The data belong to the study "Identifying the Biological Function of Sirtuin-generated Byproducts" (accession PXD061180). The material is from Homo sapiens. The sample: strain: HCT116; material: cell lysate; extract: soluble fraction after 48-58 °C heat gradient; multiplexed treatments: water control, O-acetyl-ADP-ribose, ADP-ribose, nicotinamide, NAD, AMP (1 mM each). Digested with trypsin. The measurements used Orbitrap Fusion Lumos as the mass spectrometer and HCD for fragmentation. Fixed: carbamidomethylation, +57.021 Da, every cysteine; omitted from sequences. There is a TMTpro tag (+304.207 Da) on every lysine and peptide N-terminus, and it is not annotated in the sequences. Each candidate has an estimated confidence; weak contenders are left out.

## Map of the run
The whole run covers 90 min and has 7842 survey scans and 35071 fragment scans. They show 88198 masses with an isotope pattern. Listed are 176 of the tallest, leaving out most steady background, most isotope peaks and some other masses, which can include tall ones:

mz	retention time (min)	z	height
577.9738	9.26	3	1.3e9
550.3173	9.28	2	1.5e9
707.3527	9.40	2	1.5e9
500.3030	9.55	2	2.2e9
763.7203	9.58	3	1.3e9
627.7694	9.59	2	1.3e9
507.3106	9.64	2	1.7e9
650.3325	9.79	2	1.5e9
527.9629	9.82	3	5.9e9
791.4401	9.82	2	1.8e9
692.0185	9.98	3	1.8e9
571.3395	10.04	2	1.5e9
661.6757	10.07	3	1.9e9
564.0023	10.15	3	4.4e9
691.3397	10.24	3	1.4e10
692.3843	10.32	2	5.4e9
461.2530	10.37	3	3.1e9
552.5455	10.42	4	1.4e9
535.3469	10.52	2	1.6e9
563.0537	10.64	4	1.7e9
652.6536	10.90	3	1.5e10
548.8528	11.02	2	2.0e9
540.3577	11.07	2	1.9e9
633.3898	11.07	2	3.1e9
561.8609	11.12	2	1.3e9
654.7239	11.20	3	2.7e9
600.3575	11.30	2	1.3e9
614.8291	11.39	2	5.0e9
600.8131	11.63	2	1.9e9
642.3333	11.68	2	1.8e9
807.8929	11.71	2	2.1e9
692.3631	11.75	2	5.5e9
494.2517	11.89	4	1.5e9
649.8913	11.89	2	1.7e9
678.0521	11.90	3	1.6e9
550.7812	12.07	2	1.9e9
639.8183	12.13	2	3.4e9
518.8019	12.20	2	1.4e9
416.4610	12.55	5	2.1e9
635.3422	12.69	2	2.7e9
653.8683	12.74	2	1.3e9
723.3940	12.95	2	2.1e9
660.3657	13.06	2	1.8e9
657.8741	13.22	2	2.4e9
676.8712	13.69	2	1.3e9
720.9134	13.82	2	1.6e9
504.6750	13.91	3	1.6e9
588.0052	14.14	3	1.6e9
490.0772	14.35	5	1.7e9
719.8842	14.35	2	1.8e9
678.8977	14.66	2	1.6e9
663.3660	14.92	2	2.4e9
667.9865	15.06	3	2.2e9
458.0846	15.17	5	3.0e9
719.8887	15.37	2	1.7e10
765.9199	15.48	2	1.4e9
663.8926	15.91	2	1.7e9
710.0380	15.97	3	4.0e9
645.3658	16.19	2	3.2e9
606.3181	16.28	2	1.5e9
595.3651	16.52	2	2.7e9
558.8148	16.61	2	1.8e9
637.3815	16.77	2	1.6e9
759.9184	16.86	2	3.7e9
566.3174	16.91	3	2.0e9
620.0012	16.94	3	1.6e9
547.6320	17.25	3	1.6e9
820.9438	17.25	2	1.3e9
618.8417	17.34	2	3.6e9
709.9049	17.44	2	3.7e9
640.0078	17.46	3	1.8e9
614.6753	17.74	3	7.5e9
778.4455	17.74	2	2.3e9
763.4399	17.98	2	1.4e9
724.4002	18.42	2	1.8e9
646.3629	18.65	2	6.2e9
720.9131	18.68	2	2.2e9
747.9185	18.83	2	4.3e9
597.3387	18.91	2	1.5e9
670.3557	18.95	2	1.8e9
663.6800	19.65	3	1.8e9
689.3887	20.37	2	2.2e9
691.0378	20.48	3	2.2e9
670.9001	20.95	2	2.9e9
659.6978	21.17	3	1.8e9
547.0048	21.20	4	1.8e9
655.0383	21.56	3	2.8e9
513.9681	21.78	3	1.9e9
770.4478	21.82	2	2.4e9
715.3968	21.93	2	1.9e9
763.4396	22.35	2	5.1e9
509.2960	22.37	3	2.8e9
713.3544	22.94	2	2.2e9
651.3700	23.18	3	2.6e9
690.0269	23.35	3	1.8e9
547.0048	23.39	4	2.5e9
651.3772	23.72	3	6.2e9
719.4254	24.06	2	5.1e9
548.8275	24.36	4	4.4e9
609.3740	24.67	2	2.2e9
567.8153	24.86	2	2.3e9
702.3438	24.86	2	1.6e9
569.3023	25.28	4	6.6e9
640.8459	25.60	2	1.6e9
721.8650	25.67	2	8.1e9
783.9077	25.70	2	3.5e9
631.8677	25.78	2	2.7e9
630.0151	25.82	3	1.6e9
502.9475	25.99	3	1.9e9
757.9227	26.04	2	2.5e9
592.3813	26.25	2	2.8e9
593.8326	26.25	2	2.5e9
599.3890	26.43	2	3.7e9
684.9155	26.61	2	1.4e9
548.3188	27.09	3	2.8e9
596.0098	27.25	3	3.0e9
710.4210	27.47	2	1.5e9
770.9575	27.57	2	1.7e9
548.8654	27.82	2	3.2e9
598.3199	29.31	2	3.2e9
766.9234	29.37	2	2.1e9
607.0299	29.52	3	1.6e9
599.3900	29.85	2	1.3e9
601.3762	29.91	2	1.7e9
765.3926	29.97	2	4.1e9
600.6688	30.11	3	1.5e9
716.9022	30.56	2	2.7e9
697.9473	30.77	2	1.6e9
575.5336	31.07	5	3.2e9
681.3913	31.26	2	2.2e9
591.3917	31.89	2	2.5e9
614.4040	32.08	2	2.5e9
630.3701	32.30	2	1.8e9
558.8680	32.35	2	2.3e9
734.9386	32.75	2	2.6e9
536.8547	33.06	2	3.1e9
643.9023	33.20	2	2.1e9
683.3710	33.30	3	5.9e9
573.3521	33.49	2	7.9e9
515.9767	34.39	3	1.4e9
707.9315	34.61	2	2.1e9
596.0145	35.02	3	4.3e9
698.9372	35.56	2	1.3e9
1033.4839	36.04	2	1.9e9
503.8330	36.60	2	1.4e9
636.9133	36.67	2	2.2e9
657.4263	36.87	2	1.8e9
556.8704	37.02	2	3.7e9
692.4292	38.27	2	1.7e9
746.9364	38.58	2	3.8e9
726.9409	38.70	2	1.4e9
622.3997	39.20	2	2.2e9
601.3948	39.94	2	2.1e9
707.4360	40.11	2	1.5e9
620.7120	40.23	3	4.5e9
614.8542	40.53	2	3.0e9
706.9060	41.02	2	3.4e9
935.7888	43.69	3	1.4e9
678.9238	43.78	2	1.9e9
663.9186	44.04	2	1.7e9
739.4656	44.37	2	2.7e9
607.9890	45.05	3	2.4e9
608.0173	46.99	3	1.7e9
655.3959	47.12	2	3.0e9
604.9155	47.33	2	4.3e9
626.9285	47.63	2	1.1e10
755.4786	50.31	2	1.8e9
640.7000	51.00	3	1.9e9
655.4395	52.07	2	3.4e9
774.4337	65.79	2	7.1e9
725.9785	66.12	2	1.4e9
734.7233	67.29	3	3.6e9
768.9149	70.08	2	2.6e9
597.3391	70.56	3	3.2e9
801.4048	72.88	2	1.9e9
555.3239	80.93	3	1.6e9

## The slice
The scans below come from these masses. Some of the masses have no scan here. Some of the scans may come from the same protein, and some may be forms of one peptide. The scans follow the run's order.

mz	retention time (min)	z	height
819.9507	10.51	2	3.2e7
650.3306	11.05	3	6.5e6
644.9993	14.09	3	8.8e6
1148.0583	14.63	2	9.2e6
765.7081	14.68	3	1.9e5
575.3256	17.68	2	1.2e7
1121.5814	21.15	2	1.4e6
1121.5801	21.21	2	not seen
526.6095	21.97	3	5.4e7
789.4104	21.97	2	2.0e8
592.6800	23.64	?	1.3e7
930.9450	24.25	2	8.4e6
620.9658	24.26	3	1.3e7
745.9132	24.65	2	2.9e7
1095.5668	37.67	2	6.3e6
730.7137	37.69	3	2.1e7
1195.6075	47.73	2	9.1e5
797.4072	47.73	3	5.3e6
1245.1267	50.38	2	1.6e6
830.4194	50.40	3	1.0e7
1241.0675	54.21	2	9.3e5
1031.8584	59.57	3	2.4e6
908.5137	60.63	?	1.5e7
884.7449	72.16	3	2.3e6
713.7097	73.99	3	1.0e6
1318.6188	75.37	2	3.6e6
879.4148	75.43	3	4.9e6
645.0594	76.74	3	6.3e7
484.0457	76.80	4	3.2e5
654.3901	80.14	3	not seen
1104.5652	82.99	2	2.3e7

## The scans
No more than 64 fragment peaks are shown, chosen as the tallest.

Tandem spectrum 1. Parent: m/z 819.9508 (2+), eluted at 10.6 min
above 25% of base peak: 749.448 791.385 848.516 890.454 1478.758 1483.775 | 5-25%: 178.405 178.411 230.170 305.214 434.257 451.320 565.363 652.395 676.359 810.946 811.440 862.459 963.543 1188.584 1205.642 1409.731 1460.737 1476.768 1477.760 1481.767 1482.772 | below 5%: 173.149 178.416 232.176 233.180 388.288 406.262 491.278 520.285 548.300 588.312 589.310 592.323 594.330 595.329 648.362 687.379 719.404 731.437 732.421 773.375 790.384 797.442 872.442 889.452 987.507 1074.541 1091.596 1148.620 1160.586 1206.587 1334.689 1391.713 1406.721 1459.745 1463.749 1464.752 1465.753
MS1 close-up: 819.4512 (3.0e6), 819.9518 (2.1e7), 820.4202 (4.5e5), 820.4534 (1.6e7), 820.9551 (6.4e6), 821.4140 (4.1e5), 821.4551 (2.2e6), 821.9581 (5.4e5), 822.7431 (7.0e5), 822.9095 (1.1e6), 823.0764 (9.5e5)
Interpretation: EGGQDVPSNK 0.99
From: F-box-like/WD repeat-containing protein TBL1XR1 (TBL1XR1, Q9BZK7)
Peak annotations: y4 (749.448), b5 (791.385), b6 (890.454), y5 (848.516), b1 (434.257), y1 (451.320), y9 (1205.642), precursor-NH3++ (811.440), cleaved tag (305.214), a6 (862.459), b4 (676.359), y2 (565.363), y6 (963.543), precursor-H2O++ (810.946), b9 (1188.584), y3 (652.395), b3 (548.300), b8 (1074.541), y4-H2O (731.437), y4-NH3 (732.421), b2 (491.278), a1 (406.262), b7 (987.507), y7 (1091.596), a4 (648.362), y8 (1148.620), b6-H2O (872.442), a9 (1160.586), b5-H2O (773.375)

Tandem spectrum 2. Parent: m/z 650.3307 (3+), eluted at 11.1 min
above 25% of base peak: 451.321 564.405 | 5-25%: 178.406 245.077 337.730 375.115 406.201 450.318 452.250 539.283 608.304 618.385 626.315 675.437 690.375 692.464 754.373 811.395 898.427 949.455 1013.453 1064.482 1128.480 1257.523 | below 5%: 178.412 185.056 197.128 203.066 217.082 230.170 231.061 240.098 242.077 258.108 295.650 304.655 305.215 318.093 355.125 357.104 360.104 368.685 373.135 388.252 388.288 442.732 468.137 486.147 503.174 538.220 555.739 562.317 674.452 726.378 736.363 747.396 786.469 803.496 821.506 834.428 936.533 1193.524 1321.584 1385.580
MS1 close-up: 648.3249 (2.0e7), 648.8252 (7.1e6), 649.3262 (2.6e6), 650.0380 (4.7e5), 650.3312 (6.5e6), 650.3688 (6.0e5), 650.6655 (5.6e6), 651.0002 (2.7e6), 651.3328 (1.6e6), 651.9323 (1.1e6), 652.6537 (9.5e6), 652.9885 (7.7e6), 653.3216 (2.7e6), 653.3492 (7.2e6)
Interpretation: M(+15.99)SSQGSDDEQIK 0.99
From: Septin-10 (SEPTIN10, Q9P0V9)
Peak annotations: y1 (451.321), y2 (564.405), b4 (754.373), b3 (626.315), b1 (452.250), y3 (692.464), b2 (539.283), b5 (811.395), b8 (1128.480), b7 (1013.453), y3-NH3 (675.437), b9 (1257.523), b6 (898.427), int. DE (245.077), b8-CH4SO (1064.482), b3-H2O (608.304), b4-CH4SO (690.375), int. GSDD (375.115), b7-CH4SO (949.455), int. EQ-H2O (240.098), cleaved tag (305.215), b9-CH4SO (1193.524), b10 (1385.580), int. SDD (318.093), b4-H2O (736.363), b3-CH4SO (562.317), a4 (726.378), int. DD (231.061), int. DDE (360.104), b5-CH4SO (747.396), int. DE-CO (217.082), y4 (821.506), y4-H2O (803.496), int. SD (203.066), b6-CH4SO (834.428), y5 (936.533), int. EQ (258.108), int. DEQ (373.135), y3-H2O (674.452), b10-CH4SO (1321.584), int. DEQ-H2O (355.125), int. SD-H2O (185.056)

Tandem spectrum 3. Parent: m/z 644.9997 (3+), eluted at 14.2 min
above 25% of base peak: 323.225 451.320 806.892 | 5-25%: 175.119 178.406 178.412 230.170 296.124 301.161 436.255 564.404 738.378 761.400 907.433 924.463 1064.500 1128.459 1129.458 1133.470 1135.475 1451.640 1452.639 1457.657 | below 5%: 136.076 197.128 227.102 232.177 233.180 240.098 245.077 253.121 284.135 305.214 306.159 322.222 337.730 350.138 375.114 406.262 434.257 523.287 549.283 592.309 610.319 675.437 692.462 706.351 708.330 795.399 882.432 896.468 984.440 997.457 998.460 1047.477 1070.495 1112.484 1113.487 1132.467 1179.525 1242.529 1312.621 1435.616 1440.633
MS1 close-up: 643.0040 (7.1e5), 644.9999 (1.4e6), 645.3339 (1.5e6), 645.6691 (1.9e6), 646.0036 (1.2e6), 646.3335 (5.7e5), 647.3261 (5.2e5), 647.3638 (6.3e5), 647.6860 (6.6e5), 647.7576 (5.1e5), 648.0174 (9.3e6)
Compared with scan 2, this peptide measures about 15.99 Da lighter. Recurring here: that scan's y1, y2 and y3. Moved by the same mass: that scan's b1 to 436.255, b2 to 523.287, b3 to 610.319, b4 to 738.378, b5 to 795.399.
Interpretation: MSSQGSDDEQIK 0.99
From: Septin-10 (SEPTIN10, Q9P0V9)
Peak annotations: y1 (451.320), y2 (564.404), b4 (738.378), b1 (436.255), b2 (523.287), b3 (610.319), cleaved tag (305.214), b5 (795.399), b7 isotope (998.460), y3-NH3 (675.437), y3 (692.462), b7 (997.457), b8 isotope (1113.487), b6 (882.432), b8 (1112.484), b3-H2O (592.309), int. GSDD (375.114)

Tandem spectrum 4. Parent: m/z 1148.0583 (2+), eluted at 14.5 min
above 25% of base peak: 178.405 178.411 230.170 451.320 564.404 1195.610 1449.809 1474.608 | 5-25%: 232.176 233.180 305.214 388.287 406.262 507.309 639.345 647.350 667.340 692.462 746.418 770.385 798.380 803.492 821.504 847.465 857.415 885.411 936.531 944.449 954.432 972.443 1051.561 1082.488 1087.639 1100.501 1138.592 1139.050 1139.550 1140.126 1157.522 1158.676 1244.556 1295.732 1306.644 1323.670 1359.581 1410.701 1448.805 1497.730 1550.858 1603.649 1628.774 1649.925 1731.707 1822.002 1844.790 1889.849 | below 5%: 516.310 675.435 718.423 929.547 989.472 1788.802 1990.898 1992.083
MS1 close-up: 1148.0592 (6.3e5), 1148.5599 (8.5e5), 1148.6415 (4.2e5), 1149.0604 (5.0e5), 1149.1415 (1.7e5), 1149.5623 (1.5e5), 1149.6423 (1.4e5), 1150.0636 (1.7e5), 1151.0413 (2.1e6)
Relative to scan 3, this peptide measures about 362.12 Da heavier. Recurring here: scan 3's y1, y2 and y3. Moved by the same mass: scan 3's b1 to 798.380 (b4 here), b2 to 885.411 (b5 here), b3 to 972.443 (b6 here), b4 to 1100.501 (b7 here), b5 to 1157.522 (b8 here).
Interpretation: TTCMSSQGSDDEQIK 0.99
From: Septin-10 (SEPTIN10, Q9P0V9)
Peak annotations: y1 (451.320), y8 (1195.610), b11 (1474.608), y2 (564.404), b5 (885.411), b7 (1100.501), b4 (798.380), cleaved tag (305.214), b13 (1731.707), precursor-NH3++ (1139.550), y5 (936.531), y3 (692.462), b1 (406.262), b6 (972.443), b10 (1359.581), b12 (1603.649), b3 (667.340), y4 (821.504), y11 (1497.730), y7 (1138.592), b2 (507.309), b14 (1844.790), y10 (1410.701), b8 (1157.522), precursor-H2O++ (1139.050), y14 (1889.849), y6 (1051.561), a3 (639.345), y4-H2O (803.492), y9-NH3 (1306.644), b9 (1244.556), a4 (770.385), b7-H2O (1082.488), y9 (1323.670), y12 (1628.774), b6-H2O (954.432), a5 (857.415), a6 (944.449), y13 (1788.802), y3-NH3 (675.435)

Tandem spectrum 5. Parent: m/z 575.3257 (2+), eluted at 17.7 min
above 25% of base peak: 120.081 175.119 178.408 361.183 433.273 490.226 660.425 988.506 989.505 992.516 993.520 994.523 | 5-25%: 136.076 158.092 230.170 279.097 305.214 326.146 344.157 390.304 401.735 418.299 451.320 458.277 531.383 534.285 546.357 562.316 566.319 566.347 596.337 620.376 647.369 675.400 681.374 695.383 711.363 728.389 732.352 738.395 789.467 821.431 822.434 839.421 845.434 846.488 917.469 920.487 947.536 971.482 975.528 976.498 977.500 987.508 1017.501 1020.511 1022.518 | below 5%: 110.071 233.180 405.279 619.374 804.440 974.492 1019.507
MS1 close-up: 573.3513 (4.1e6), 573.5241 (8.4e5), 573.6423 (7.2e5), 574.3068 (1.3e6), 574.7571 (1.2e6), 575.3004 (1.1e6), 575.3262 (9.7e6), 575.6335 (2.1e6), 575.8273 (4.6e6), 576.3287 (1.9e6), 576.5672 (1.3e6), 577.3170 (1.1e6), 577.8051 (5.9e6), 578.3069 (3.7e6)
Interpretation: LLEEGER 0.99
From: GRIP and coiled-coil domain-containing protein 1 (GCC1, Q96CN9)
Peak annotations: y1 (175.119), y3 (361.183), y4 (490.226), b3 (660.425), b1 (418.299), b4 (789.467), cleaved tag (305.214), b2 (531.383), y6 (732.352), b5 (846.488), y1-NH3 (158.092), b6 (975.528), a1 (390.304), y3-NH3 (344.157), precursor-H2O++ (566.319), a6 (947.536)

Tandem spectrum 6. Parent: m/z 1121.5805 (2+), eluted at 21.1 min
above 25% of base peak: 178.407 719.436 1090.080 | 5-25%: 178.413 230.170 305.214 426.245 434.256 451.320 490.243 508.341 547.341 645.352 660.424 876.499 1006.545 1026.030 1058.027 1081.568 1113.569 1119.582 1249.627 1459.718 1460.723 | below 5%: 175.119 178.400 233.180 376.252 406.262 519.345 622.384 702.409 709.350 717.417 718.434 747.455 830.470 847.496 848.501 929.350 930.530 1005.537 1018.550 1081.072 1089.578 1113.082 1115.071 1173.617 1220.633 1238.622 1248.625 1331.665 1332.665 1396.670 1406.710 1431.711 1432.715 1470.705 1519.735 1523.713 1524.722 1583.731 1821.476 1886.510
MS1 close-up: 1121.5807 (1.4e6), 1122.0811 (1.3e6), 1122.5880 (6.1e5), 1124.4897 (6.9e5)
Interpretation: EILSEENEM(+15.99)QPNGK 0.99
From: Long-chain-fatty-acid--CoA ligase 4 (ACSL4, O60488)
Peak annotations: y4 (719.436), b1 (434.256), b2 (547.341), b3 (660.424), b10-CH4SO isotope (1460.723), y2 (508.341), b8 isotope (1249.627), y1 (451.320), cleaved tag (305.214), b10-CH4SO (1459.718), b7 (1119.582), b5 (876.499), b8 (1248.625), b4 (747.455), precursor-CH4SO++ (1089.578), b6 (1005.537), b9-CH4SO isotope (1332.665), b9-CH4SO (1331.665), a5 (848.501), y5-NH3 (830.470), y6-CH4SO (930.530), a2 (519.345), y5 (847.496), b10 (1523.713), a8 (1220.633), y3 (622.384), a1 (406.262), y8-CH4SO (1173.617), y4-NH3 (702.409)

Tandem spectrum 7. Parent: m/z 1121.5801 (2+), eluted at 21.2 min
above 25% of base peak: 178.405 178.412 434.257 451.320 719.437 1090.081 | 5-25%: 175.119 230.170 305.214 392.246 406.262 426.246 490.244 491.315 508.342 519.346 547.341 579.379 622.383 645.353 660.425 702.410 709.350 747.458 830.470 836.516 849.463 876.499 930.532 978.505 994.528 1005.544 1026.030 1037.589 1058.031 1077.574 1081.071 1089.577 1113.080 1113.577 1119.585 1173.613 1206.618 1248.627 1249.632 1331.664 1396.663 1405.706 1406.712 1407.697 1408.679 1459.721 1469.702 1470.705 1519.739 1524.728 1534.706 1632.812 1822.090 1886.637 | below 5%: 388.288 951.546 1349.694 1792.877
Same precursor as scan 6 and at about the same time. The peaks in common include that scan's b5, b6, b7, b8, y1, y2, y3 and y4.
Interpretation: EILSEENEM(+15.99)QPNGK 0.99
From: Long-chain-fatty-acid--CoA ligase 4 (ACSL4, O60488)
Peak annotations: y4 (719.437), b1 (434.257), y1 (451.320), b2 (547.341), b3 (660.425), cleaved tag (305.214), b10-CH4SO (1459.721), b8 isotope (1249.632), y2 (508.342), b4 (747.458), b5 (876.499), b8 (1248.627), precursor-CH4SO++ (1089.577), b6 (1005.544), b9-CH4SO (1331.664), y6-CH4SO (930.532), y5-NH3 (830.470), a2 (519.346), b7 (1119.585), y4-NH3 (702.410), y2-NH3 (491.315), a1 (406.262), y6 (994.528), y8-CH4SO (1173.613), y3 (622.383)

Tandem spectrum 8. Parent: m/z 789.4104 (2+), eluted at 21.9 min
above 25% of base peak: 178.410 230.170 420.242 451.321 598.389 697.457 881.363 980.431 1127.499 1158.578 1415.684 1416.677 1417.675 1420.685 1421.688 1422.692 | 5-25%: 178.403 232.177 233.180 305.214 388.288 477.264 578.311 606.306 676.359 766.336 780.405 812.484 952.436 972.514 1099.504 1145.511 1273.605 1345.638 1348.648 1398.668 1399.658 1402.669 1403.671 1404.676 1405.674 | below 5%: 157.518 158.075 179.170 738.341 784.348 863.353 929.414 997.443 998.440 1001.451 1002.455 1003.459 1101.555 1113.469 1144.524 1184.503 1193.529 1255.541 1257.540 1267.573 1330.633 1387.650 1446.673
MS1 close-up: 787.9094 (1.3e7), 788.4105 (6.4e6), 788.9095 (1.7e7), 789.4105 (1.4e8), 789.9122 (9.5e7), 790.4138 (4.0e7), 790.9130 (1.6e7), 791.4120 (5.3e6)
Interpretation: DGECDVFK 0.99
From: Discoidin, CUB and LCCL domain-containing protein 2 (DCBLD2, Q96PD2)
Peak annotations: b5 (881.363), b6 (980.431), y2 (598.389), y1 (451.321), b7 (1127.499), y7 (1158.578), y3 (697.457), b1 (420.242), b3 (606.306), y5 (972.514), cleaved tag (305.214), precursor-H2O++ (780.405), y4 (812.484), b4 (766.336), a7 (1099.504), a6 (952.436), b2 (477.264), a3 (578.311), a4 (738.341), y6 (1101.555), b5-H2O (863.353)

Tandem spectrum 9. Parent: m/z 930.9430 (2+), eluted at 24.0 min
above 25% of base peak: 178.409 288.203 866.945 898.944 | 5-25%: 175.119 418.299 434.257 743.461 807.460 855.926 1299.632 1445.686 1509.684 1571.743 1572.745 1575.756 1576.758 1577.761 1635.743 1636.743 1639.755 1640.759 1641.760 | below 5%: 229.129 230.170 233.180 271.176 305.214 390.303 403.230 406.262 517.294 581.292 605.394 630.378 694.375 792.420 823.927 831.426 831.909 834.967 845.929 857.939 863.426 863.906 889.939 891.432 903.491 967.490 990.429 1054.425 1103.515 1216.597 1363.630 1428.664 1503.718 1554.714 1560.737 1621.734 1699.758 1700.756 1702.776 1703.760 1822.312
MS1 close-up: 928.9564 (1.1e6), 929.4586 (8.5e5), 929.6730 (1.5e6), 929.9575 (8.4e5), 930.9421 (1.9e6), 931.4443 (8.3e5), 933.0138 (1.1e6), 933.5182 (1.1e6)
Interpretation: EM(+15.99)LICTNM(+15.99)EDLR 0.99
From: Septin-10 (SEPTIN10, Q9P0V9)
Peak annotations: precursor-CH4SO++ (898.944), y2 (288.203), b1 (434.257), b4-CH4SO (743.461), y1 (175.119), b10-CH4SO (1509.684), b4 (807.460), b3-CH4SO (630.378), y11-CH4SO (1363.630), b3 (694.375), y8 (1054.425), y8-CH4SO (990.429), y10-CH4SO (1216.597), a1 (406.262), cleaved tag (305.214), y9-CH4SO (1103.515), b2 (581.292), y3 (403.230), b2-CH4SO (517.294), b5 (967.490), b5-CH4SO (903.491), y2-NH3 (271.176)

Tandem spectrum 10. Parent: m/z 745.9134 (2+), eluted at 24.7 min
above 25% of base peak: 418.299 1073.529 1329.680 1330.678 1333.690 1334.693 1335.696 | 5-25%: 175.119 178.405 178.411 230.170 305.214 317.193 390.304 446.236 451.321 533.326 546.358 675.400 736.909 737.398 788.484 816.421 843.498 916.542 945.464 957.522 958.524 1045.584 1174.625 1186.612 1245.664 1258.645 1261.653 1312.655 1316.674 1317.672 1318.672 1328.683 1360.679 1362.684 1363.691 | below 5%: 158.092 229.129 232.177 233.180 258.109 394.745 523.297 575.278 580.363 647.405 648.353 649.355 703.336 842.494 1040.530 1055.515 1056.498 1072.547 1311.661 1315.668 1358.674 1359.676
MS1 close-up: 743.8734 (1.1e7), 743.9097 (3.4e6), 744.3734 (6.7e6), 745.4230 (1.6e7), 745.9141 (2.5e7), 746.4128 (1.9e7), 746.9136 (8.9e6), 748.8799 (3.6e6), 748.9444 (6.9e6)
Interpretation: LQELQEEAAR 0.99
From: GRIP and coiled-coil domain-containing protein 1 (GCC1, Q96CN9)
Peak annotations: b1 (418.299), y9 (1073.529), y1 (175.119), b3 (675.400), y7 (816.421), y3 (317.193), y4 (446.236), b4 (788.484), cleaved tag (305.214), a1 (390.304), b7 (1174.625), b2 (546.358), y8 (945.464), b6 (1045.584), b5 (916.542), precursor-NH3++ (737.398), b8 (1245.664), precursor-H2O++ (736.909), y9-NH3 (1056.498), y6 (703.336), y2-NH3 (229.129), y5 (575.278), y1-NH3 (158.092), y9-H2O (1055.515), a3 (647.405)

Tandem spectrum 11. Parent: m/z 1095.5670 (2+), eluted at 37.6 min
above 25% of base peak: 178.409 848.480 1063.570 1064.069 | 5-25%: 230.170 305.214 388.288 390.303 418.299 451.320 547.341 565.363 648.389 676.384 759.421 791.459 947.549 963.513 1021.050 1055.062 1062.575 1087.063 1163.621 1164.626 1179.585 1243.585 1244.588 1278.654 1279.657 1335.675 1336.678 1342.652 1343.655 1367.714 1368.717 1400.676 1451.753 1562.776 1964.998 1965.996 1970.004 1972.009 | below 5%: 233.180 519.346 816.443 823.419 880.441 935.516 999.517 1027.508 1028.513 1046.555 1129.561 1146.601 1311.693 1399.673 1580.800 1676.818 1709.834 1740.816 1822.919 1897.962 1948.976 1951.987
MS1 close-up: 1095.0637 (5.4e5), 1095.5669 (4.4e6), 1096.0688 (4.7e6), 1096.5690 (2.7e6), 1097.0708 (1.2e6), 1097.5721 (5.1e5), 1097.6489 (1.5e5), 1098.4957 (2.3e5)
Interpretation: LEEM(+15.99)GFTDVGPENK 0.99
From: Septin-10 (SEPTIN10, Q9P0V9)
Peak annotations: y5 (848.480), precursor-CH4SO++ (1063.570), y6 (947.549), b1 (418.299), b8-CH4SO (1179.585), y4 (791.459), b2 (547.341), y1 (451.320), b3 (676.384), y2 (565.363), b8 isotope (1244.588), cleaved tag (305.214), b9-CH4SO isotope (1279.657), b8 (1243.585), b9-CH4SO (1278.654), y7 (1062.575), y8 isotope (1164.626), y10 isotope (1368.717), y8 (1163.621), b10-CH4SO isotope (1336.678), a1 (390.303), precursor-NH3++ (1087.063), b9 (1342.652), a3 (648.389), b10 isotope (1400.676), b10-CH4SO (1335.675), b4-CH4SO (759.421), y10 (1367.714), b6-CH4SO (963.513), b4 (823.419), b6 isotope (1028.513), b5 (880.441), b5-CH4SO (816.443), b6 (1027.508), b10 (1399.673), a2 (519.346), y8-NH3 (1146.601), a6 (999.517)

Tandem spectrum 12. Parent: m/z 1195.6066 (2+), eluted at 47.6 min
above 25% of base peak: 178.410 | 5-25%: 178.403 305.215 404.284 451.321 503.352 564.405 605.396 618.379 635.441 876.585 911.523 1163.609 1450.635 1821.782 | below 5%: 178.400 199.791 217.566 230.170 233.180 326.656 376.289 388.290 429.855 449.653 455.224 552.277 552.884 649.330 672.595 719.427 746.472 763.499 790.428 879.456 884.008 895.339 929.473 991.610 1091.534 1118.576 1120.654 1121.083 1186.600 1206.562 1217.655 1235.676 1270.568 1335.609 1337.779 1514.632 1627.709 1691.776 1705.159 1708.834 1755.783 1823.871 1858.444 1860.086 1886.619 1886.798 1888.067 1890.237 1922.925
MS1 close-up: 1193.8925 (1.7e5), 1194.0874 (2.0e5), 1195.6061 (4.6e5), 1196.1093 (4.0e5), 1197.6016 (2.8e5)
Interpretation: VVDTCM(+15.99)EDEDLQALK 0.99
From: Protein transport protein Sec23A (SEC23A, Q15436)
Peak annotations: precursor-CH4SO++ (1163.609), y1 (451.321), b1 (404.284), b3 (618.379), y2 (564.405), b2 (503.352), y3 (635.441), y5 (876.585), cleaved tag (305.215), b10-CH4SO (1450.635), b10 (1514.632), a1 (376.289), y4 (763.499), b5 (879.456), y7 (1120.654), b12-CH4SO (1691.776), precursor-H2O++ (1186.600), b7-CH4SO (1091.534), b8-CH4SO (1206.562), y12-CH4SO (1708.834), b4 (719.427), y6 (991.610), b8 (1270.568), y14-CH4SO (1922.925), y8 (1235.676), y4-NH3 (746.472), b9-CH4SO (1335.609), b12 (1755.783), y13-CH4SO (1823.871), b11 (1627.709)

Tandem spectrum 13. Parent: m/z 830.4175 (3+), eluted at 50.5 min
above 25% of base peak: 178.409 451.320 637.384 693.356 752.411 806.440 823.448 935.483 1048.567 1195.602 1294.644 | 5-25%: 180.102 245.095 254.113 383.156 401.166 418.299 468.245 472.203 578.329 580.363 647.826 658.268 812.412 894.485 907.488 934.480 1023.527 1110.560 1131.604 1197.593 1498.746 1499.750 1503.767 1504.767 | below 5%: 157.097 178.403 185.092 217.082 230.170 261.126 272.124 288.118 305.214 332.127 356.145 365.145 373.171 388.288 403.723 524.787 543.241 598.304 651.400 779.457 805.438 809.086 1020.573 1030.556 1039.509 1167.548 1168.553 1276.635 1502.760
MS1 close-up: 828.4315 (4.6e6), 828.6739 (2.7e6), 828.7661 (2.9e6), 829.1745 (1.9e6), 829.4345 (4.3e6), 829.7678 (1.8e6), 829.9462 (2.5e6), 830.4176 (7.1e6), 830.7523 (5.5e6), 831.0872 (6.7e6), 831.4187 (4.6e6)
Interpretation: LCDLEIM(+15.99)PSSEAADGEK 0.99
From: GRIP and coiled-coil domain-containing protein 1 (GCC1, Q96CN9)
Peak annotations: b5 (935.483), b6 (1048.567), b7 (1195.602), y3 (637.384), b3 (693.356), y4 (752.411), y1 (451.320), y5 (823.448), y10 (1294.644), b4 (806.440), y6 (894.485), b7-CH4SO (1131.604), y2 (580.363), y8 (1110.560), y10++ (647.826), b1 (418.299), a5 (907.488), int. PSSE (401.166), int. PSS-H2O (254.113), int. PSSEA (472.203), y7 (1023.527), int. M(+15.99)P (245.095), b2 (578.329), y9 (1197.593), int. SEA (288.118), cleaved tag (305.214), a6 (1020.573), int. PS (185.092), int. IM(+15.99) (261.126), b6-H2O (1030.556), int. PSSEAA (543.241), precursor-CH4SO+++ (809.086), int. PSS (272.124), int. PS-CO (157.097), y5-H2O (805.438), y10-H2O (1276.635), int. M(+15.99)PS (332.127), int. SE (217.082)

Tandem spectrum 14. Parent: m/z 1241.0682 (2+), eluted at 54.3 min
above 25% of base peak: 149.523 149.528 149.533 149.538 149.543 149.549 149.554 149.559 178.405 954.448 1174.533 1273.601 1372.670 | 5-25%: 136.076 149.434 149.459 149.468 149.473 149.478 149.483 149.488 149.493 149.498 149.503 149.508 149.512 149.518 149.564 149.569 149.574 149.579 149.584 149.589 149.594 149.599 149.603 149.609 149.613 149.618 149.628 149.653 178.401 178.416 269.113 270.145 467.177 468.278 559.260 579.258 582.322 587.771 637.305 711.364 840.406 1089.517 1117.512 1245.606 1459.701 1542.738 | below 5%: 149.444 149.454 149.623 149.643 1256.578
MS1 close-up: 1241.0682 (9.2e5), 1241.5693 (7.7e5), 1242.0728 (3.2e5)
Interpretation: YNEENYGVVSTYDSSLSSY 0.99
From: Ataxin-2 (ATXN2, Q99700)
Peak annotations: b8 (1273.601), b7 (1174.533), b5 (954.448), b9 (1372.670), b6 (1117.512), b4 (840.406), imm(Y) (136.076), a8 (1245.606), b3 (711.364), a6 (1089.517), b1 (468.278), b10 (1459.701), y2 (269.113), b2 (582.322), int. STYD (467.177), b11-H2O (1542.738), b8-NH3 (1256.578)

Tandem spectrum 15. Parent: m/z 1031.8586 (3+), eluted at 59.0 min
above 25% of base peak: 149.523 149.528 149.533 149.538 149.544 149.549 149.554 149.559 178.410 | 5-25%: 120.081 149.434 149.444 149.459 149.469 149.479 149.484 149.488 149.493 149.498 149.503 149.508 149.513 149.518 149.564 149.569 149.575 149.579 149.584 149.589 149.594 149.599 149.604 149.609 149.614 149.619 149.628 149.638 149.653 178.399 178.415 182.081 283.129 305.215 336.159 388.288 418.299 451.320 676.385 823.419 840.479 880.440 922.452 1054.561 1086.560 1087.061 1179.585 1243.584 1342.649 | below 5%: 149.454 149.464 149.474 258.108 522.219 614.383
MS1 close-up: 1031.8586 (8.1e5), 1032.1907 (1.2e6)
Compared with scan 11, this peptide measures about 903.43 Da heavier. Shared peaks include that scan's b1, b3, b4, b5, b8 and b9.
Interpretation: LEEM(+15.99)GFTDVGPENKPVSVQETY 0.90
From: Septin-10 (SEPTIN10, Q9P0V9)
Peak annotations: b14++ isotope (1087.061), b8 (1243.584), cleaved tag (305.215), b5 (880.440), b3 (676.385), imm(F) (120.081), b8-CH4SO (1179.585), b9 (1342.649), y8 (922.452), b1 (418.299), b4 (823.419), y1 (182.081), b14++ (1086.560), y2 (283.129), y4-H2O (522.219)

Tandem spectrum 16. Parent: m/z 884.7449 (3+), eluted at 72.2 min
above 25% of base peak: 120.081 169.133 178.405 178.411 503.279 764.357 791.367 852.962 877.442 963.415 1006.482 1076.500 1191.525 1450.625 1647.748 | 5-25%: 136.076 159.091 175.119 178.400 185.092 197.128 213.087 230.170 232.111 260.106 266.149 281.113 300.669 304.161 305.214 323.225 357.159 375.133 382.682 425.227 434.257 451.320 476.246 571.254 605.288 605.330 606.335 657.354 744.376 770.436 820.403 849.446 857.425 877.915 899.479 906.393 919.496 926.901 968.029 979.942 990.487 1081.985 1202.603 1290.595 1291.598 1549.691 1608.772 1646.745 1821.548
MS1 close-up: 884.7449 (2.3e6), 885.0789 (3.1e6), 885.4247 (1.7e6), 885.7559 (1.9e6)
Interpretation: ECP(+15.99)GIEPVCVDLGDWEATER 0.75
From: L-xylulose reductase (DCXR, Q7Z4W1), if the peptide is right
Peak annotations: b6 (1006.482), y8 (963.415), y10 (1191.525), y6 (791.367), b4 (764.357), y9 (1076.500), y12 (1450.625), y14 isotope (1647.748), b5 (877.442), y14 (1646.745), y11 isotope (1291.598), y4 (476.246), y11 (1290.595), int. PVC (357.159), int. CVD (375.133), y1 (175.119), b1 (434.257), y7 (906.393), int. PVCVD (571.254), imm(W) (159.091), y5 (605.288), cleaved tag (305.214), a5 (849.446), b8 (1202.603), y2 (304.161), y13 (1549.691)

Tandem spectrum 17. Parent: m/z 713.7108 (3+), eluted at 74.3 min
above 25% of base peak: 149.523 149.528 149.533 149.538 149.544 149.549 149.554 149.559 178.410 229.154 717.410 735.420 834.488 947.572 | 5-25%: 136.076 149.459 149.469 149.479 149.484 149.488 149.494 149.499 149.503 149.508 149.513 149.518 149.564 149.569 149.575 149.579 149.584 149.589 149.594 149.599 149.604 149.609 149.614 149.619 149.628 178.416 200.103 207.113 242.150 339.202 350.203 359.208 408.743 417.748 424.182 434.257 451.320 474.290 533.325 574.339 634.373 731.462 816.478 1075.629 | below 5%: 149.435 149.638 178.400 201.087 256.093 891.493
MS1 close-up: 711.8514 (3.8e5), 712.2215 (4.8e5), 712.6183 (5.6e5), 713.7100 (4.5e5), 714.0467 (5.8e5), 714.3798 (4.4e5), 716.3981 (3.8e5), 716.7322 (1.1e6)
Interpretation: EVTTVLQADSAEYAQPL 0.99
From: Discoidin, CUB and LCCL domain-containing protein 2 (DCBLD2, Q96PD2)
Peak annotations: y2 (229.154), b5 (834.488), b4 (735.420), b4-H2O (717.410), b6 (947.572), b5-H2O (816.478), imm(Y) (136.076), b3 (634.373), b1 (434.257), b7 (1075.629), b2 (533.325), y3-H2O (339.202)

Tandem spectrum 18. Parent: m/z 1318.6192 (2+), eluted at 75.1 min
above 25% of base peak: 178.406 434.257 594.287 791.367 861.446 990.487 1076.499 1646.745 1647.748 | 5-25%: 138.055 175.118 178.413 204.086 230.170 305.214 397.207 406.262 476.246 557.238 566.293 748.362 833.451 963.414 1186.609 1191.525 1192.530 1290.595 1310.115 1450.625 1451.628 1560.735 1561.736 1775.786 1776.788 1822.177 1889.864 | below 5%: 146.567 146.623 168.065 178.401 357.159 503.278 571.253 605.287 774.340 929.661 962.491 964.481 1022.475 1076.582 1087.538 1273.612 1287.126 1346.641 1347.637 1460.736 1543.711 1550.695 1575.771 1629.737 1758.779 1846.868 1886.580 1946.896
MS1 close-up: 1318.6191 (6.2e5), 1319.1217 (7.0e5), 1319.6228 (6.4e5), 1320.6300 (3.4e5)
Interpretation: ECPGIEPVCVDLGDWEATER 0.99
From: L-xylulose reductase (DCXR, Q7Z4W1)
Peak annotations: y6 (791.367), y14 isotope (1647.748), b6 (990.487), b1 (434.257), b2 (594.287), y9 (1076.499), y14 (1646.745), b5 (861.446), y4 (476.246), a2 (566.293), b4 (748.362), y1 (175.118), a5 (833.451), b11 isotope (1561.736), y12 isotope (1451.628), y12 (1450.625), y10 isotope (1192.530), y10 (1191.525), b11 (1560.735), y8 (963.414), y15 (1775.786), cleaved tag (305.214), b8 (1186.609), a1 (406.262), int. PGIE (397.207), y11 (1290.595), a6 (962.491), b9 isotope (1347.637), int. PVCVD (571.253), b9 (1346.641), y5 (605.287), int. PVC (357.159), b7 (1087.538), y6-NH3 (774.340)

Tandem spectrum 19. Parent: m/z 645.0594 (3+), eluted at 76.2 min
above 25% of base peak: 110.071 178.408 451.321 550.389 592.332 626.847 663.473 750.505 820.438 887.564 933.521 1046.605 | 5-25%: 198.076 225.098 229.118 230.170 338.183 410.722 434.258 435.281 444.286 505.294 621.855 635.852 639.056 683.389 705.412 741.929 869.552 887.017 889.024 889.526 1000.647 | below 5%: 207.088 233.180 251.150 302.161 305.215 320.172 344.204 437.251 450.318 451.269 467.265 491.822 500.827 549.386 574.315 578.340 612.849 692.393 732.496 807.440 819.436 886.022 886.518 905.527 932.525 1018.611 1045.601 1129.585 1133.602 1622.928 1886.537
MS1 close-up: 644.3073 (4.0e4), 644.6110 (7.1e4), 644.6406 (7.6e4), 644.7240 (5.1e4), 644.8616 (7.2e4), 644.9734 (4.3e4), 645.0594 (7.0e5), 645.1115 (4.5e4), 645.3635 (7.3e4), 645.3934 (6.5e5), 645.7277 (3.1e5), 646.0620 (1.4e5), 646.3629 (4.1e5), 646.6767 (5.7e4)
Interpretation: EASIDILHSIVK 0.99
From: 26S proteasome non-ATPase regulatory subunit 11 (PSMD11, O00231)
Peak annotations: b5 (820.438), b6 (933.521), b7 (1046.605), y4 (750.505), y2 (550.389), y1 (451.321), imm(H) (110.071), y3 (663.473), b9-H2O++ (626.847), b3 (592.332), y5 (887.564), y5++ (444.286), b9++ (635.852), y5-H2O++ (435.281), precursor-H2O+++ (639.056), b10-H2O++ (683.389), int. HS (225.098), b4 (705.412), b1 (434.258), int. LHS (338.183), y6 (1000.647), b2 (505.294), int. ID (229.118), b11++ (741.929), y5-H2O (869.552), cleaved tag (305.215), int. LH (251.150), b3-H2O (574.315), a6 (905.527), b10++ (692.393), int. LHS-H2O (320.172), a7 (1018.611), int. HS-H2O (207.088), y6-H2O++ (491.822), y6++ (500.827), y4-H2O (732.496), int. ILHS (451.269), int. HSIV (437.251)

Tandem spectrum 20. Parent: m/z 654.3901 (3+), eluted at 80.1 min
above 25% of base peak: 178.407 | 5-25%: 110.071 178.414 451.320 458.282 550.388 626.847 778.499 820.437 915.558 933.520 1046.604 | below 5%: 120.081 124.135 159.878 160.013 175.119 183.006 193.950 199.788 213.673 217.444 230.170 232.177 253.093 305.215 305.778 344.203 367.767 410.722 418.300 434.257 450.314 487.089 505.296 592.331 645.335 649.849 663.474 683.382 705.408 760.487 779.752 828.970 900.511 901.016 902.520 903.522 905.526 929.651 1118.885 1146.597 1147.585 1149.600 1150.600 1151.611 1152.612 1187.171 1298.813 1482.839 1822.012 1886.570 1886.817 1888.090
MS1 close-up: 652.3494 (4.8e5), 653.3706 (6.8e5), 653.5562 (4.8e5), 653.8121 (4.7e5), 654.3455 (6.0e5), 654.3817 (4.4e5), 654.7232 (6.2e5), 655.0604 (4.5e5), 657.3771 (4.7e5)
Against scan 19, this peptide measures about 27.99 Da heavier. Shared peaks include that scan's b3, b4, b5, b6, b7, y1, y2 and y3. Moved by the same mass, divided by the ion's charge: that scan's b9++ to 649.849, y4 to 778.499, y5 to 915.558, y5++ to 458.282.
Interpretation: EASIDILHS(+27.99)IVK 0.90
From: 26S proteasome non-ATPase regulatory subunit 11 (PSMD11, O00231)
Peak annotations: b5 (820.437), y1 (451.320), b6 (933.520), b7 (1046.604), imm(H) (110.071), y2 (550.388), y4 (778.499), y5++ (458.282), y5 (915.558), y3 (663.474), b9++ (649.849), b3 (592.331), b2 (505.296), int. HS(+27.99) (253.093), a6 (905.526), b1 (434.257), y4-H2O (760.487), b4 (705.408), cleaved tag (305.215)

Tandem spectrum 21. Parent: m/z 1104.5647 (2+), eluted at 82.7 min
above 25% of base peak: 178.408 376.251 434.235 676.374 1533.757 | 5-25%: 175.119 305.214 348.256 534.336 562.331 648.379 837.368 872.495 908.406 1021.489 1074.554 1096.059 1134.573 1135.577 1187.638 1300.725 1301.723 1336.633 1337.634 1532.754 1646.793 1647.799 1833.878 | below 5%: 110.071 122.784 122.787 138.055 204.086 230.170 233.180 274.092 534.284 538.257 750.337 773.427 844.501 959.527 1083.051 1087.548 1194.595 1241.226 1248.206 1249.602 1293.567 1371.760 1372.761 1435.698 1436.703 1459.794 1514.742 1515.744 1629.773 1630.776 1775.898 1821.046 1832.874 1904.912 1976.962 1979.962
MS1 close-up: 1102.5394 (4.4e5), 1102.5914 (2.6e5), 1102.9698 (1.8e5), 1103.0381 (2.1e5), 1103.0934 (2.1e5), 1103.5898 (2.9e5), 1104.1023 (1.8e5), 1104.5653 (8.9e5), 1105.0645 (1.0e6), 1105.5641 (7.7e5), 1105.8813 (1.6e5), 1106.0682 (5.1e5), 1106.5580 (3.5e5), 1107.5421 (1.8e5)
Interpretation: AWNPVSDLLASGSGDSTAR 0.99
From: F-box-like/WD repeat-containing protein TBL1XR1 (TBL1XR1, Q9BZK7) (or a close relative)
Peak annotations: b3 (676.374), b1 (376.251), y4 (434.235), y16 (1532.754), y12 isotope (1135.577), y12 (1134.573), b2 (562.331), y14 isotope (1337.634), y10 (908.406), precursor-NH3++ (1096.059), b7 (1074.554), y14 (1336.633), a1 (348.256), cleaved tag (305.214), y17 (1646.793), b5 (872.495), y9 (837.368), y1 (175.119), y11 (1021.489), a2 (534.336), a3 (648.379), b9 isotope (1301.723), b9 (1300.725), b8 (1187.638), y13 (1249.602), y18 (1832.874), y8 (750.337), b4 (773.427), y17-NH3 isotope (1630.776), a5 (844.501), b10 isotope (1372.761), b10 (1371.760), b6 (959.527), y17-NH3 (1629.773), y15 (1435.698), y16-H2O (1514.742)

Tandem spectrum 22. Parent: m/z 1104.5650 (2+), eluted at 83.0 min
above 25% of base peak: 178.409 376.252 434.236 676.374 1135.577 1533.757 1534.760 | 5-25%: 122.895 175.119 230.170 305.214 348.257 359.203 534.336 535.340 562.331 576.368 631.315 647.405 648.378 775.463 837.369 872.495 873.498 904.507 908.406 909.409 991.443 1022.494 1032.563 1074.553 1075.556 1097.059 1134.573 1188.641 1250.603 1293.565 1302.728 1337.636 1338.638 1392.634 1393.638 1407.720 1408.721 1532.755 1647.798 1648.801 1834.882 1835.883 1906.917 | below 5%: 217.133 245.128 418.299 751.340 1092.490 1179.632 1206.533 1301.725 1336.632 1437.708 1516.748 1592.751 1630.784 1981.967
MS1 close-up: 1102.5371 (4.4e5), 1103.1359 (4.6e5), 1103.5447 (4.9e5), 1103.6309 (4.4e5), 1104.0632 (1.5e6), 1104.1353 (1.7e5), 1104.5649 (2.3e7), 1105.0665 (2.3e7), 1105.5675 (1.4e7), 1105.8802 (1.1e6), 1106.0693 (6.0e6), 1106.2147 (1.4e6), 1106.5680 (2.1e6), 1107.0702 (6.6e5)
Same precursor as scan 21 and at about the same time. Recurring here: that scan's b7, y1, y4, y9, y10, y12, y14 and y16.
Interpretation: AWNPVSDLLASGSGDSTAR 0.99
From: F-box-like/WD repeat-containing protein TBL1XR1 (TBL1XR1, Q9BZK7) (or a close relative)
Peak annotations: b1 (376.252), b3 (676.374), y4 (434.236), b2 (562.331), a1 (348.257), y12 (1134.573), y1 (175.119), cleaved tag (305.214), y16 (1532.755), y9 (837.369), y10 (908.406), a3 (648.378), b5 (872.495), b7 (1074.553), a2 (534.336), y14 (1336.632)

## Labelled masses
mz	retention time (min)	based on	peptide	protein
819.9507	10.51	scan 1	EGGQDVPSNK	TBL1XR1
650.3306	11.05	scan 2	M(+15.99)SSQGSDDEQIK	SEPTIN10
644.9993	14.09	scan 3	MSSQGSDDEQIK	SEPTIN10
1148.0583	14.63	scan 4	TTCMSSQGSDDEQIK	SEPTIN10
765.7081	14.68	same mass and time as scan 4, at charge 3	TTCMSSQGSDDEQIK	SEPTIN10
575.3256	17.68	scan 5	LLEEGER	GCC1
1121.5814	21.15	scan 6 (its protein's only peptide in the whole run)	EILSEENEM(+15.99)QPNGK	ACSL4 (rests on one peptide)
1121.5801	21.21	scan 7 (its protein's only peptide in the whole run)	EILSEENEM(+15.99)QPNGK	ACSL4 (rests on one peptide)
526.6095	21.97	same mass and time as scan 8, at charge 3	DGECDVFK	DCBLD2
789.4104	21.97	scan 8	DGECDVFK	DCBLD2
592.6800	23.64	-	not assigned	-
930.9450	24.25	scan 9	EM(+15.99)LICTNM(+15.99)EDLR	SEPTIN10
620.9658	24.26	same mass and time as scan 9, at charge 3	EM(+15.99)LICTNM(+15.99)EDLR	SEPTIN10
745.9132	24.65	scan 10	LQELQEEAAR	GCC1
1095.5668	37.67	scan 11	LEEM(+15.99)GFTDVGPENK	SEPTIN10
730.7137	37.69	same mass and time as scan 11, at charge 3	LEEM(+15.99)GFTDVGPENK	SEPTIN10
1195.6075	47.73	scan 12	VVDTCM(+15.99)EDEDLQALK	SEC23A
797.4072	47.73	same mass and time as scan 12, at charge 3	VVDTCM(+15.99)EDEDLQALK	SEC23A
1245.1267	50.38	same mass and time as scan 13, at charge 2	LCDLEIM(+15.99)PSSEAADGEK	GCC1
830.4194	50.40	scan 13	LCDLEIM(+15.99)PSSEAADGEK	GCC1
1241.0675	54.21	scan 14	YNEENYGVVSTYDSSLSSY	ATXN2
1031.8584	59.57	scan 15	LEEM(+15.99)GFTDVGPENKPVSVQETY	SEPTIN10
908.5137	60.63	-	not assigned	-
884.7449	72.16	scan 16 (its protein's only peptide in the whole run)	ECP(+15.99)GIEPVCVDLGDWEATER (uncertain)	DCXR, if the peptide is right (rests on one peptide)
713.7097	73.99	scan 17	EVTTVLQADSAEYAQPL	DCBLD2
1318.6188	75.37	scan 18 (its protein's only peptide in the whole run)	ECPGIEPVCVDLGDWEATER	DCXR (rests on one peptide)
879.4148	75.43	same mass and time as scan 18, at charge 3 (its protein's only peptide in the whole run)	ECPGIEPVCVDLGDWEATER	DCXR (rests on one peptide)
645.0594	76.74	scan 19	EASIDILHSIVK	PSMD11
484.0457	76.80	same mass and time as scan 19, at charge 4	EASIDILHSIVK	PSMD11
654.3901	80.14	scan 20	EASIDILHS(+27.99)IVK	PSMD11
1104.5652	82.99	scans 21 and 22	AWNPVSDLLASGSGDSTAR	TBL1XR1 (or a close relative)

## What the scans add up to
- Scans 1, 21 and 22: 2 peptides of F-box-like/WD repeat-containing protein TBL1XR1 (TBL1XR1, Q9BZK7). These scans cover residues 176-194 and 217-226 of its 514 residues. 1 of the peptides could also come from a close relative.
- Scans 2, 3, 4, 9, 11 and 15: 5 peptides of Septin-10 (SEPTIN10, Q9P0V9). These scans cover residues 20-34, 300-311 and 327-348 of its 454 residues.
- Scans 5, 10 and 13: 3 peptides of GRIP and coiled-coil domain-containing protein 1 (GCC1, Q96CN9). These scans cover residues 320-329, 459-475 and 688-694 of its 775 residues.
- Scans 8 and 17: 2 peptides of Discoidin, CUB and LCCL domain-containing protein 2 (DCBLD2, Q96PD2). These scans cover residues 609-625 and 765-772 of its 775 residues.